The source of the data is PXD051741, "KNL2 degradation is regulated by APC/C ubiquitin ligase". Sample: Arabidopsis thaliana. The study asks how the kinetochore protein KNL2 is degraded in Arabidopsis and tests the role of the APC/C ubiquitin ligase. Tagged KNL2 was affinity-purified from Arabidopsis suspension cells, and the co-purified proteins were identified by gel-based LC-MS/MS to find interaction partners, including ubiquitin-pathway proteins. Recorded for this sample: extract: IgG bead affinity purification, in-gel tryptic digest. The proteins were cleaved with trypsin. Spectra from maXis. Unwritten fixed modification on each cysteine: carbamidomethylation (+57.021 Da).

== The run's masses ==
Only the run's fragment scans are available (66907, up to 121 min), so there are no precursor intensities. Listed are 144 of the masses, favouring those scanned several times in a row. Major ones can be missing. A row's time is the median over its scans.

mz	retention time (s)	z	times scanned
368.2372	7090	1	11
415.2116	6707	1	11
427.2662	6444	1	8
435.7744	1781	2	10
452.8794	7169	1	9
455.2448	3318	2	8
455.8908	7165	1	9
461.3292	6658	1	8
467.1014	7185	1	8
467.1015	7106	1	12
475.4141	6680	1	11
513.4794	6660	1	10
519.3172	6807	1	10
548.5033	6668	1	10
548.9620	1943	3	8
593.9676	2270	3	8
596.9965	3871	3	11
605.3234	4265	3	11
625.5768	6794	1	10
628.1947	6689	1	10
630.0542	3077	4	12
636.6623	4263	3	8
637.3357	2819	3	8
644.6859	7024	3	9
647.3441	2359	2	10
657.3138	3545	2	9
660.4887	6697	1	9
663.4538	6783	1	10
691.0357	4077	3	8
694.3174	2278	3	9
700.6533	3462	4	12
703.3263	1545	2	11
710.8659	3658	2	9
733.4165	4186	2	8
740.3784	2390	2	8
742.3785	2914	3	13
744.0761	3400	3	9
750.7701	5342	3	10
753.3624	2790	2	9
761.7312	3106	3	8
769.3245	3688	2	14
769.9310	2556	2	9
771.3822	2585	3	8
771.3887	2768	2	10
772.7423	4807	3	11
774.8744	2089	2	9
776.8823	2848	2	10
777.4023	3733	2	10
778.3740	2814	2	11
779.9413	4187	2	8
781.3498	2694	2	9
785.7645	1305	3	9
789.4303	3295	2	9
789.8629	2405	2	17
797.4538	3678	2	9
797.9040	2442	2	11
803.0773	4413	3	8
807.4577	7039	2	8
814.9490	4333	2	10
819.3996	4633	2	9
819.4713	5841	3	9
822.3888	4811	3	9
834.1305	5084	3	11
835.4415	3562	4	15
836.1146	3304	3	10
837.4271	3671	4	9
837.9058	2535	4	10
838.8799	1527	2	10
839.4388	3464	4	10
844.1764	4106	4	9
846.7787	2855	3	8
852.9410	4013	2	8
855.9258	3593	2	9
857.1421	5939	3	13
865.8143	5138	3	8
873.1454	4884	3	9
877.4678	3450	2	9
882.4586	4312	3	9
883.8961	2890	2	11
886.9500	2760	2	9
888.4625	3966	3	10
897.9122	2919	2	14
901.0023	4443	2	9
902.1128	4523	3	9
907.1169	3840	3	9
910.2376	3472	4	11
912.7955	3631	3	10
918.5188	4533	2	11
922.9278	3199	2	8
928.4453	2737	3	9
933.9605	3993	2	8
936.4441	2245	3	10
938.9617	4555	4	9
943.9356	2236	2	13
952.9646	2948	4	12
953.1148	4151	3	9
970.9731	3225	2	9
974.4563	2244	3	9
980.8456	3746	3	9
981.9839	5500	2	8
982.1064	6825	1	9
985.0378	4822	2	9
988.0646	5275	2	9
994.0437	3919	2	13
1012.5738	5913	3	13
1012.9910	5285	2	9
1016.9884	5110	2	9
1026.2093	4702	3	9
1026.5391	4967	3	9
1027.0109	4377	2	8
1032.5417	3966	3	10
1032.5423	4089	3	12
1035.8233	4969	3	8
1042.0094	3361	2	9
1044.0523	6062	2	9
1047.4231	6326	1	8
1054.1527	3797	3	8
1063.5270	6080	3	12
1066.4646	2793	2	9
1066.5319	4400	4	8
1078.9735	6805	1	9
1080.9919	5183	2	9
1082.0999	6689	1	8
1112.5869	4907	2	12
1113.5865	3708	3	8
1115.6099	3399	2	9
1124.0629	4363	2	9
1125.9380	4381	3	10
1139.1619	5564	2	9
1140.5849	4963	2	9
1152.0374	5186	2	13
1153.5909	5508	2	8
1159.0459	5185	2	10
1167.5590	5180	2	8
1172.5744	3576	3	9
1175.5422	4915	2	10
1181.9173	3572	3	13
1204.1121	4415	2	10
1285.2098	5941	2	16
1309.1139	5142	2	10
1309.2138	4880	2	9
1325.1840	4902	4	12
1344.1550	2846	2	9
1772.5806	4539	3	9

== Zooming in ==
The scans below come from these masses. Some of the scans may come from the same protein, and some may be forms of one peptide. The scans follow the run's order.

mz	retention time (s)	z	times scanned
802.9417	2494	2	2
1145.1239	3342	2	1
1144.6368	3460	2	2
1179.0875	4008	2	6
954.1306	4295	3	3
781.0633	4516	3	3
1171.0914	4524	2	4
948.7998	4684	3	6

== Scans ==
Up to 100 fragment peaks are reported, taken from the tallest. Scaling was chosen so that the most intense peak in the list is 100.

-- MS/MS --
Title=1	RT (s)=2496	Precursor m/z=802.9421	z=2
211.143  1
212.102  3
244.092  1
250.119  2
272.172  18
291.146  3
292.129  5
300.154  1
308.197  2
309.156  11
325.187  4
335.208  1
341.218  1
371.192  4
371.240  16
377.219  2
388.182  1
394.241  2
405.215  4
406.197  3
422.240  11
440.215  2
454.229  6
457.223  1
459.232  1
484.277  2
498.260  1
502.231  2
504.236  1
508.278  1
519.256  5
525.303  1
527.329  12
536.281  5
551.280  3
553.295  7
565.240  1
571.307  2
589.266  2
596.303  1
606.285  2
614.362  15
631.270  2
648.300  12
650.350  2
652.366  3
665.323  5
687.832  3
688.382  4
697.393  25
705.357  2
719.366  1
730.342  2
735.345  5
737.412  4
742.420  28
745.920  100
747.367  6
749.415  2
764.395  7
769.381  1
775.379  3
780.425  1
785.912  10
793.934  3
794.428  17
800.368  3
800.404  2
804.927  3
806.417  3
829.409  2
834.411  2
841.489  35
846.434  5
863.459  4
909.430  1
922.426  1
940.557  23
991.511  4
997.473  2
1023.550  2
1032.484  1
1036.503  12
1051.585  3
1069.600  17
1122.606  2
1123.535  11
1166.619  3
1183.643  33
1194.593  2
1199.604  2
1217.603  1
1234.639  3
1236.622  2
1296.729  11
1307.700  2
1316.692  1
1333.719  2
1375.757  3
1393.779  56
Interpretation: NPPINEVVQSGVVPR, 0.99
Matched peaks:
y14^2: 745.92
y13: 1393.78
y8: 841.49
y11: 1183.64
y7: 742.42
y13^2: 697.39
y9: 940.56
y2: 272.17
precursor-NH3^2: 794.43
y10: 1069.60
y3: 371.24
y6: 614.36
y5: 527.33
b6-NH3: 648.30
b4: 422.24
y12: 1296.73
b3: 309.16
b7: 764.40
internal PINEV: 553.30
b7-NH3: 747.37
internal PINE: 454.23
b5-NH3: 519.26
b6: 665.32
b8-NH3: 846.43
b3-NH3: 292.13
b5: 536.28
internal PIN: 325.19
y14-NH3^2: 737.41
y13-H2O^2: 688.38
b9: 991.51
b4-NH3: 405.22
b8: 863.46
b2: 212.10
internal PPINE: 551.28
y13-H2O: 1375.76
internal PINEVV: 652.37
b12: 1234.64
y10-H2O: 1051.59
b3-H2O: 291.15
precursor-H2O^2: 793.93
y11-NH3: 1166.62
internal PPINEV: 650.35
a4: 394.24
internal PPI: 308.20
b13: 1333.72
b13-NH3: 1316.69
internal NE: 244.09
internal PI: 211.14
Looks chimeric with: ALADISPYTTAQEAR (2+, m/z 803.91): b4 371.19, b5 484.28, b6 571.31, y9 1036.50, y10 1123.54, y11 1236.62

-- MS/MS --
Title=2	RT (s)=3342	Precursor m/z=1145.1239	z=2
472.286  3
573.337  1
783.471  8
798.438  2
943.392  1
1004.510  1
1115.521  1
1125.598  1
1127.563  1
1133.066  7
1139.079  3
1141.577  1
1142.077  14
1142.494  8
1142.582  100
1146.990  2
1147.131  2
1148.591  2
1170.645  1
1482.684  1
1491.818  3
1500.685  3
Interpretation: LLSIEQNPPIN[+0.9840]EVVQSGVVPR, 0.40; else LLSIEQNPPINEVVQ[+0.9840]SGVVPR, 0.05; else something else, 0.55
These differ only in where the modification sits.
Matched peaks, taking the likeliest candidate:
y14: 1491.82
b7: 798.44

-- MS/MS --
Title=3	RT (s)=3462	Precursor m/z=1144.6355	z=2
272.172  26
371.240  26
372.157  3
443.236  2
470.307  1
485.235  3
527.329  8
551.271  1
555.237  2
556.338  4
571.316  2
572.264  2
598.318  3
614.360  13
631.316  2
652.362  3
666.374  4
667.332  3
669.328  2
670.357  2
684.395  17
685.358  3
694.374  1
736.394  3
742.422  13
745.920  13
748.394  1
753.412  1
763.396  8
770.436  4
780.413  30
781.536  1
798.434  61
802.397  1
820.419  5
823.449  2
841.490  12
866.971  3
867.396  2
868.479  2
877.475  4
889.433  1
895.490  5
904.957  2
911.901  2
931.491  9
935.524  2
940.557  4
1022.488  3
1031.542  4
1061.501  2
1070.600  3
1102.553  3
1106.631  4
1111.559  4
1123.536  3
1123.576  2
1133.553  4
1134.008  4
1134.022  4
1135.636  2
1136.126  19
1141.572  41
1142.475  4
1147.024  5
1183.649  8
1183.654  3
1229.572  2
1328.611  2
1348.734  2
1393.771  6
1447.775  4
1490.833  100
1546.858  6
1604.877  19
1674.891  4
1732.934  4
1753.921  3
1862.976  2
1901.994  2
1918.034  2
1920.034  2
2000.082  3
Compared with scan 1, the neutral mass is about 683.39 Da heavier. Shared peaks include that scan's y5, y6, y7, y8, y9, y11, y13 and y14^2. Moved by the same mass: that scan's b2 to 895.49 (b8 here), b7 to 1447.78 (b13 here), b8 to 1546.86 (b14 here), b9 to 1674.89 (b15 here), b12 to 1918.03 (b18 here).
Interpretation: LLSIEQNPPINEVVQSGVVPR, 0.99
Matched peaks:
y14: 1490.83
b7: 798.43
y2: 272.17
y3: 371.24
precursor-NH3^2: 1136.13
y15: 1604.88
b6: 684.40
y7: 742.42
y6: 614.36
y14^2: 745.92
y8: 841.49
y17^2: 931.49
y5: 527.33
y11: 1183.65
b14: 1546.86
y13: 1393.77
b8: 895.49
b5: 556.34
b13: 1447.78
y16: 1732.93
y9: 940.56
y19^2: 1031.54
a7: 770.44
b6-H2O: 666.37
b15: 1674.89
b8-H2O: 877.48
y16^2: 866.97
internal IEQN: 485.24
b19-NH3: 2000.08
internal PINEVV: 652.36
b18: 1918.03
precursor-H2O^2: 1135.64
y4: 470.31

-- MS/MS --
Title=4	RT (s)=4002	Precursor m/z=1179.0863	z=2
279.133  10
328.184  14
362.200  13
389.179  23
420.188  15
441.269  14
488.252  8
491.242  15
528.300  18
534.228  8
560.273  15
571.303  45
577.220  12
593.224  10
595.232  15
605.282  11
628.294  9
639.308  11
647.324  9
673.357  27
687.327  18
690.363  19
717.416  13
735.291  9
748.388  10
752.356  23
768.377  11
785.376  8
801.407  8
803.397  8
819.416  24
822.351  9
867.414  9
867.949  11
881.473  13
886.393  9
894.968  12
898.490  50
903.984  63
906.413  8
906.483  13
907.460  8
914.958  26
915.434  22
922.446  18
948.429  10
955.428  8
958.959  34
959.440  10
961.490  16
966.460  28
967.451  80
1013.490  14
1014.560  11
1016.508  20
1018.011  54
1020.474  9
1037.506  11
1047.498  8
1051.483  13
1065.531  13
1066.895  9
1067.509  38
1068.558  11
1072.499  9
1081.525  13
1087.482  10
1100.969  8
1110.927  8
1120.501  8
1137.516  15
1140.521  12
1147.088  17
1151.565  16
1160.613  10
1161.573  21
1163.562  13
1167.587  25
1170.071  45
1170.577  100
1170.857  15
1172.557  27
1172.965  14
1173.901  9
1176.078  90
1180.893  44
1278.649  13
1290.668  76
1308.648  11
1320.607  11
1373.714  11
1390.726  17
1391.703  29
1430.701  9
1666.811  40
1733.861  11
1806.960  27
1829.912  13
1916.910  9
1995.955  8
Interpretation: DLVLSYGAM[+15.9949]TPLLSQFNENTK, 0.99
Matched peaks:
precursor-NH3^2: 1170.58
y8: 967.45
y11: 1290.67
precursor-H2O^2: 1170.07
y15: 1666.81
b10: 1067.51
y17^2: 958.96
y12: 1391.70
b9: 966.46
b6-H2O: 673.36
b8: 819.42
y6: 752.36
y16^2: 915.43
b5: 528.30
precursor-CH4SO^2: 1147.09
b13: 1390.73
y4: 491.24
b4: 441.27
b3: 328.18
y3: 362.20
y12-H2O: 1373.71
y5: 605.28
b7: 748.39
y17: 1916.91
b18: 1995.96
b8-H2O: 801.41

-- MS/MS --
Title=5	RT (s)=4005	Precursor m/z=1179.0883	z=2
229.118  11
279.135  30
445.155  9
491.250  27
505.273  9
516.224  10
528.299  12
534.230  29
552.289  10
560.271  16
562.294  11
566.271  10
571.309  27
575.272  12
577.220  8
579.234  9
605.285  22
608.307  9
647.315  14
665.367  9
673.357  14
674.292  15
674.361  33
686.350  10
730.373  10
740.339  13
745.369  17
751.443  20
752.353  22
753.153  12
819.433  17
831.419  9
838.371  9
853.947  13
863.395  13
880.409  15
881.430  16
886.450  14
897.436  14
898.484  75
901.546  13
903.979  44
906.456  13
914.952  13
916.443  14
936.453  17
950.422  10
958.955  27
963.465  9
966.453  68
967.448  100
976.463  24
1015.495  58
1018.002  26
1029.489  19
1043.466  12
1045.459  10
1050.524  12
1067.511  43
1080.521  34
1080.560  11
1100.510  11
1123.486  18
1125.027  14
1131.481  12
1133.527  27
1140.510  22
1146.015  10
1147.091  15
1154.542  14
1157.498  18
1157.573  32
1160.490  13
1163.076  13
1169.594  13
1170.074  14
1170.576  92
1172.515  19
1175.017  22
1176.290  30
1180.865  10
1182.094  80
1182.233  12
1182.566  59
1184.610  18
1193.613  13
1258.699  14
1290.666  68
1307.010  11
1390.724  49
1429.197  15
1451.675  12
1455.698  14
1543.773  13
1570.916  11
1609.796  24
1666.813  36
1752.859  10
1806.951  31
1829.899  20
Same precursor as scan 4 and at about the same time. The peaks in common include scan 4's b13, y4, y5, y6, y8, y11, y15 and y17^2.
Interpretation: DLVLSYGAM[+15.9949]TPLLSQFNENTK, 0.99
Matched peaks:
y8: 967.45
precursor-NH3^2: 1170.58
y11: 1290.67
b9: 966.45
y18^2: 1015.50
b13: 1390.72
b10: 1067.51
y15: 1666.81
y9: 1080.52
y4: 491.25
y17^2: 958.96
y14: 1609.80
y5: 605.29
y6: 752.35
y16: 1829.90
b8: 819.43
y7: 880.41
precursor-CH4SO^2: 1147.09
precursor-H2O^2: 1170.07
b6-H2O: 673.36
y10: 1193.61
y7-NH3: 863.40
b5: 528.30
b2: 229.12
y8-NH3: 950.42
b7-H2O: 730.37
b16: 1752.86

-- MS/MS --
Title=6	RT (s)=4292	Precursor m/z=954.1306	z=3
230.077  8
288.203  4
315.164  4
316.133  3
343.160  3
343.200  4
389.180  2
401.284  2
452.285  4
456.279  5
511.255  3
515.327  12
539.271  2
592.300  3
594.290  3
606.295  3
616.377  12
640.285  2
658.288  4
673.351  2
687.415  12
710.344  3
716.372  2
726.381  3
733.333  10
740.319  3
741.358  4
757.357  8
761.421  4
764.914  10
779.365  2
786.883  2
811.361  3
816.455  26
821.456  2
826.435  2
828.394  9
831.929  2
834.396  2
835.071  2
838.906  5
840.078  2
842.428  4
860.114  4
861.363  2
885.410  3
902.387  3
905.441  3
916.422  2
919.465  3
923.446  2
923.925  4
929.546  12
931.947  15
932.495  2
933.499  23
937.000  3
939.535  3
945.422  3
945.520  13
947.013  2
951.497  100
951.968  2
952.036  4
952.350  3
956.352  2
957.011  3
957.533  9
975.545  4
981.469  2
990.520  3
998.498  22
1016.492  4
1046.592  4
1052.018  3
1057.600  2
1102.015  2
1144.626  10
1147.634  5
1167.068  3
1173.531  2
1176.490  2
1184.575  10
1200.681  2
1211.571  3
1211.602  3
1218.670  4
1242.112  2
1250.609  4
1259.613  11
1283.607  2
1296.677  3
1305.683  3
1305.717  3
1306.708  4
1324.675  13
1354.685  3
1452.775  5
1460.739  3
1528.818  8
Interpretation: DNLPAM[+15.9949]VAGIWSEDSNSQLEATNLLR, 0.99
Matched peaks:
y7: 816.46
b10: 998.50
y16^2: 931.95
y4: 515.33
y8: 929.55
y5: 616.38
y6: 687.42
y23^2: 1259.61
b11: 1184.58
y10: 1144.63
b8: 828.39
b7: 757.36
b2: 230.08
y15^2: 838.91
a3: 315.16
y2: 288.20
b6: 658.29
y23-H2O^2: 1250.61
internal PAM[+15.9949]: 316.13
b8-NH3: 811.36
b9: 885.41
b5: 511.26
b3: 343.16
b6-CH4SO: 594.29
y21-NH3^2: 1167.07
b7-NH3: 740.32
y13: 1460.74
y9: 1057.60
y3: 401.28
y14-NH3^2: 786.88
y12^2: 673.35
y23^3: 840.08
y16-NH3^2: 923.45
b10-NH3: 981.47
b6-H2O: 640.29

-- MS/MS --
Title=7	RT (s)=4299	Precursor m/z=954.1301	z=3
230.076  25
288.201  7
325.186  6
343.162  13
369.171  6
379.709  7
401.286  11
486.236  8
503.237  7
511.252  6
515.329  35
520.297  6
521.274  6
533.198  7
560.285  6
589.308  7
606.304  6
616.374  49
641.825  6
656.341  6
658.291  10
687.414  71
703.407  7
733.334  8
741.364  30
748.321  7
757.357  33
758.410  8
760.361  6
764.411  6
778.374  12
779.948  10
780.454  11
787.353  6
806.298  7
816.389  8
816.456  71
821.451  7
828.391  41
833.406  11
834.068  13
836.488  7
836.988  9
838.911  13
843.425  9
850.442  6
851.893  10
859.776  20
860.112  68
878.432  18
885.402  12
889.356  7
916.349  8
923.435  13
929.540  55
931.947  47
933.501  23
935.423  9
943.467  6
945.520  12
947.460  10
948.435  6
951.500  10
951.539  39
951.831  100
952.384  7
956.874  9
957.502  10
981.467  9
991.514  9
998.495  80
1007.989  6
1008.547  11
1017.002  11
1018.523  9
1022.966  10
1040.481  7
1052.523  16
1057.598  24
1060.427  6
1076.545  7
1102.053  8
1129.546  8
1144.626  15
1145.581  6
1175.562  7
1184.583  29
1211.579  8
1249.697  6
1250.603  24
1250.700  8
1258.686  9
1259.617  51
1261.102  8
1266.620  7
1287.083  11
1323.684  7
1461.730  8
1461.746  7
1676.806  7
The same precursor as scan 6 and at about the same time. Shared peaks include that scan's y6, y7, y8, y9, y10, y15^2, y16^2 and y23^2.
Interpretation: DNLPAM[+15.9949]VAGIWSEDSNSQLEATNLLR, 0.99
Matched peaks:
b10: 998.50
y6: 687.41
y7: 816.46
y8: 929.54
y23^2: 1259.62
y5: 616.37
y16^2: 931.95
b8: 828.39
y4: 515.33
b7: 757.36
b11: 1184.58
b2: 230.08
y9: 1057.60
y23-H2O^2: 1250.60
y19^2: 1052.52
y10: 1144.63
b3: 343.16
y15^2: 838.91
y16-NH3^2: 923.44
b9: 885.40
y18^2: 1017.00
y3: 401.29
b6: 658.29
b10-NH3: 981.47
y11: 1258.69
internal PAM[+15.9949]VA: 486.24
y20^2: 1102.05
y15: 1676.81
y2: 288.20
y21^2: 1175.56
y9-H2O^2: 520.30
y18-H2O^2: 1007.99
internal NLP: 325.19
b5: 511.25

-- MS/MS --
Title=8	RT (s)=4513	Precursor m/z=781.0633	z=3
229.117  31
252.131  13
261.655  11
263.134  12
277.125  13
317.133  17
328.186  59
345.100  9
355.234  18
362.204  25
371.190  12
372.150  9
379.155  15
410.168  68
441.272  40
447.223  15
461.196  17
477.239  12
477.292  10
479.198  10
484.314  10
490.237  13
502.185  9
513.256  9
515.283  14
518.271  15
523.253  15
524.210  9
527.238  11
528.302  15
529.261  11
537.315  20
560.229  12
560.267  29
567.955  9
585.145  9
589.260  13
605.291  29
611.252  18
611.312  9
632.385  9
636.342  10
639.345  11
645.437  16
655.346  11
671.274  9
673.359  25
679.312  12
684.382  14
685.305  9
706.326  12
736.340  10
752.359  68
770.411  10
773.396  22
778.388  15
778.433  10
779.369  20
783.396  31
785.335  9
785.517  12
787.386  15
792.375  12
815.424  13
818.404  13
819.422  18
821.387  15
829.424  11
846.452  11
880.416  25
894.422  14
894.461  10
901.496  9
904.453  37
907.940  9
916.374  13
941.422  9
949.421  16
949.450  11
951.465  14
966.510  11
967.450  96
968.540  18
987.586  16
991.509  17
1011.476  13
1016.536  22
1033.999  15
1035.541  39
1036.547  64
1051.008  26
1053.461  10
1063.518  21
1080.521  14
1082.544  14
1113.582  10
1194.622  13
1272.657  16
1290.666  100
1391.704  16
Compared with scan 4, the neutral mass is about 15.99 Da lighter. Shared peaks include that scan's b5, b8, y3, y5, y6, y8, y11 and y12.
Interpretation: DLVLSYGAMTPLLSQFNENTK, 0.99
Matched peaks:
y11: 1290.67
y8: 967.45
y6: 752.36
b3: 328.19
b4: 441.27
b2: 229.12
y5: 605.29
y7: 880.42
y3: 362.20
b6-H2O: 673.36
y9-NH3: 1063.52
b8: 819.42
y11-H2O: 1272.66
y12: 1391.70
b5: 528.30
y9: 1080.52
y8-H2O: 949.45
y20^2: 1113.58

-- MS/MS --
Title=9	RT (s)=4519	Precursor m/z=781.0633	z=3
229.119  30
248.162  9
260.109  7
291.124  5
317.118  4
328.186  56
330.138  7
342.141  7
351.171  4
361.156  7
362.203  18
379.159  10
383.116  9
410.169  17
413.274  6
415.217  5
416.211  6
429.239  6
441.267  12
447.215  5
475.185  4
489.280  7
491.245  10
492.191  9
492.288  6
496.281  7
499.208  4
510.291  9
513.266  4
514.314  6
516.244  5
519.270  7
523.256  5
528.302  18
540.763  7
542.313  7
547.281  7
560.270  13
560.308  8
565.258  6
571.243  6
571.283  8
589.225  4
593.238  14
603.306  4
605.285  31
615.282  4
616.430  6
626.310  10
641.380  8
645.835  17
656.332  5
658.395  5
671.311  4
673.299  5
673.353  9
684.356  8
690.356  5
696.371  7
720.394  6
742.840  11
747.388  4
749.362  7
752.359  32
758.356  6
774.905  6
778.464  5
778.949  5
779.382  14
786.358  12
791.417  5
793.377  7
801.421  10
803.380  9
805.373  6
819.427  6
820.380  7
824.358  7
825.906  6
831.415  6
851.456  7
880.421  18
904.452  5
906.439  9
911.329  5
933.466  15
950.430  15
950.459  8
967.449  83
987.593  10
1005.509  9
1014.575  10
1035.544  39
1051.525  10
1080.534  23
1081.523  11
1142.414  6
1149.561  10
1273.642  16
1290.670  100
Same precursor as scan 8 and at about the same time. Recurring here: that scan's b8, y3, y5, y6, y7, y8, y9 and y11.
Interpretation: DLVLSYGAMTPLLSQFNENTK, 0.99
Matched peaks:
y11: 1290.67
y8: 967.45
b3: 328.19
y6: 752.36
y5: 605.29
b2: 229.12
y9: 1080.53
y7: 880.42
y3: 362.20
b5: 528.30
y11^2: 645.84
y11-NH3: 1273.64
y8-NH3: 950.43
b4: 441.27
b8-H2O: 801.42
y4: 491.25
b10: 1051.53
internal SYGA: 379.16
b5-H2O: 510.29
y2: 248.16
b6-H2O: 673.35
b9: 950.46
y12^2: 696.37
internal GAMT: 361.16
y9^2: 540.76
b8: 819.43
y15^2: 825.91
a4: 413.27

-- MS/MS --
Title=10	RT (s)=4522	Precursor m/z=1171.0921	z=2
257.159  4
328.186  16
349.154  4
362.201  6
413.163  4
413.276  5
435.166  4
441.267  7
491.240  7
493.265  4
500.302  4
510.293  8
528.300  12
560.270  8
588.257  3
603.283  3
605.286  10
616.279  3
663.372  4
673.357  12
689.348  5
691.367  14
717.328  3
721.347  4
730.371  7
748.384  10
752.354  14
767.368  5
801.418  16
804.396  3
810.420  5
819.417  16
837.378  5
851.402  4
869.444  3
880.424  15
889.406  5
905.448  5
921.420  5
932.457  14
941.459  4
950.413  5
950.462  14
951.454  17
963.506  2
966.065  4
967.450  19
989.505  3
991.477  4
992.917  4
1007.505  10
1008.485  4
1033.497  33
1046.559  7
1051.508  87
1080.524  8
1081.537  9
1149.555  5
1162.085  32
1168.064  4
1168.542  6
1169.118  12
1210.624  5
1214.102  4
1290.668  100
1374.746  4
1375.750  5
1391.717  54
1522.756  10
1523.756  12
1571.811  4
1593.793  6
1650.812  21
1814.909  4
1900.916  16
The same neutral mass as scan 8, in a different charge state and at about the same time. Shared peaks include that scan's y3, y5, y6, y7, y8, y9, y11 and y12.
Interpretation: DLVLSYGAMTPLLSQFNENTK, 0.99
Matched peaks:
y11: 1290.67
b10: 1051.51
y12: 1391.72
b10-H2O: 1033.50
precursor-H2O^2: 1162.09
y15: 1650.81
y8: 967.45
b8: 819.42
y17: 1900.92
b3: 328.19
b8-H2O: 801.42
y7: 880.42
b9: 950.46
b6: 691.37
b9-H2O: 932.46
y6: 752.35
y13 M+1: 1523.76
b6-H2O: 673.36
b5: 528.30
y18^2: 1007.51
b7: 748.38
y13: 1522.76
y5: 605.29
b5-H2O: 510.29
y9: 1080.52
b4: 441.27
b7-H2O: 730.37
y4: 491.24
y14: 1593.79
y3: 362.20
b13 M+1: 1375.75
y8-NH3: 950.41
a4: 413.28
b15-H2O: 1571.81
a6: 663.37
b13: 1374.75
y5-NH3: 588.26

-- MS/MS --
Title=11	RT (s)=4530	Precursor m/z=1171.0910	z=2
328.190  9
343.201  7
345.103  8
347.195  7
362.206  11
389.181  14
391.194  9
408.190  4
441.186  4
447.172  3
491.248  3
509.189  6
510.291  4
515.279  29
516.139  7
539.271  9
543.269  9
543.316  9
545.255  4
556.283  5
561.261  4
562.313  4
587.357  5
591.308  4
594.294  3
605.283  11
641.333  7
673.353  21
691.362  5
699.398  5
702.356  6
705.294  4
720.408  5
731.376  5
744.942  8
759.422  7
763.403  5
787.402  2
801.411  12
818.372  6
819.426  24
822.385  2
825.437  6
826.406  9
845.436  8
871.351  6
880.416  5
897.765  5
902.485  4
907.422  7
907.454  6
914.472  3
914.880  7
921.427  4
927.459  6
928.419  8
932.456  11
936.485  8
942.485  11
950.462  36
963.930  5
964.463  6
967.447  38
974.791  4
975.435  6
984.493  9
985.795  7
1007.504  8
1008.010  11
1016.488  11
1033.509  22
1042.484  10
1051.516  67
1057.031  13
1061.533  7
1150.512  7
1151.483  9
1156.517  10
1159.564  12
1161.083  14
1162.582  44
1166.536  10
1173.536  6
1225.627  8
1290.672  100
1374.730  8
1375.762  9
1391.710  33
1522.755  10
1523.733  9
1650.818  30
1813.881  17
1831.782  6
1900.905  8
The same neutral mass as scan 8, in a different charge state and at about the same time. Recurring here: scan 8's b3, b8, y3, y5, y7, y8, y11 and y12.
Interpretation: DLVLSYGAMTPLLSQFNENTK, 0.99
Matched peaks:
y11: 1290.67
b10: 1051.52
precursor-NH3^2: 1162.58
y8: 967.45
b9: 950.46
y12: 1391.71
y15: 1650.82
b8: 819.43
b10-H2O: 1033.51
b6-H2O: 673.35
y16: 1813.88
y19^2: 1057.03
b8-H2O: 801.41
y3: 362.21
y5: 605.28
y18^2 M+1: 1008.01
b9-H2O: 932.46
y13: 1522.76
b3: 328.19
b13: 1374.73
y17: 1900.91
y18^2: 1007.50
y16^2: 907.45
y7: 880.42
b6: 691.36
b5-H2O: 510.29
y4: 491.25

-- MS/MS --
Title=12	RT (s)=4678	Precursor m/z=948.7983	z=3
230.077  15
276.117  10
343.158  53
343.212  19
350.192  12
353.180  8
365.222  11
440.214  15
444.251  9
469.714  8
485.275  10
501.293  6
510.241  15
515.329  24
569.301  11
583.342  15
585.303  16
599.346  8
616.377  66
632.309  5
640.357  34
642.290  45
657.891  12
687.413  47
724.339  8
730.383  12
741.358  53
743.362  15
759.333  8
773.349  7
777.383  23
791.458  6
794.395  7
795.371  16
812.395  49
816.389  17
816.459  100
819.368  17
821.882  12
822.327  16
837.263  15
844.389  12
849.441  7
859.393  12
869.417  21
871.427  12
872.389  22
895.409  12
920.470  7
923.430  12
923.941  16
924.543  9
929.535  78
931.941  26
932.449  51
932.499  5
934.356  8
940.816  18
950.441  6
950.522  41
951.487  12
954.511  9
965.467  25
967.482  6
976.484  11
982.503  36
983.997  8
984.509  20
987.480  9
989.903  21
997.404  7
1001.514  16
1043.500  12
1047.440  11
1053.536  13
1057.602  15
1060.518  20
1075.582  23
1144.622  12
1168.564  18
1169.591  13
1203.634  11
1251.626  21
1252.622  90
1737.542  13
Relative to scan 7, this peptide measures about 16.00 Da lighter. The peaks in common include that scan's y4, y5, y6, y7, y8, y9, y10 and y16^2. Shifted by that mass: scan 7's b6 to 642.29, b7 to 741.36, b8 to 812.40, b9 to 869.42, b10 to 982.50.
Interpretation: DNLPAMVAGIWSEDSNSQLEATNLLR, 0.99
Matched peaks:
y7: 816.46
y8: 929.54
y5: 616.38
b3: 343.16
b7: 741.36
y16^2 M+1: 932.45
b8: 812.40
y6: 687.41
b6: 642.29
b10: 982.50
y16^2: 931.94
b10-NH3: 965.47
y4: 515.33
y23^2: 1251.63
b9: 869.42
b11: 1168.56
b8-NH3: 795.37
b2: 230.08
y9: 1057.60
b4: 440.21
y16-NH3^2: 923.43
y10: 1144.62
y19-H2O^2: 1043.50
a10: 954.51
y5-NH3: 599.35
b7-NH3: 724.34
b8-H2O: 794.40

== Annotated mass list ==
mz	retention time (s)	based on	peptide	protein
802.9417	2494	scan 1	NPPINEVVQSGVVPR	IMPA3
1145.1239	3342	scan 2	LLSIEQNPPIN[+0.9840]EVVQSGVVPR (only a guess)	IMPA3, if the peptide is right
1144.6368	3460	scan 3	LLSIEQNPPINEVVQSGVVPR	IMPA3
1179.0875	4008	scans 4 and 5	DLVLSYGAM[+15.9949]TPLLSQFNENTK	IMPA3
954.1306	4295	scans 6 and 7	DNLPAM[+15.9949]VAGIWSEDSNSQLEATNLLR	IMPA3
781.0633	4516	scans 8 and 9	DLVLSYGAMTPLLSQFNENTK	IMPA3
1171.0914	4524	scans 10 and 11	DLVLSYGAMTPLLSQFNENTK	IMPA3
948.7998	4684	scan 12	DNLPAMVAGIWSEDSNSQLEATNLLR	IMPA3

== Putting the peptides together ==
- Scans 1, 3, 4, 5, 6, 7, 8, 9, 10, 11 and 12: 4 peptides of Importin subunit alpha-3 (IMPA3, O04294). These scans cover residues 75-100, 102-122 and 197-217 of its 531 residues. Scan 2 may belong here too.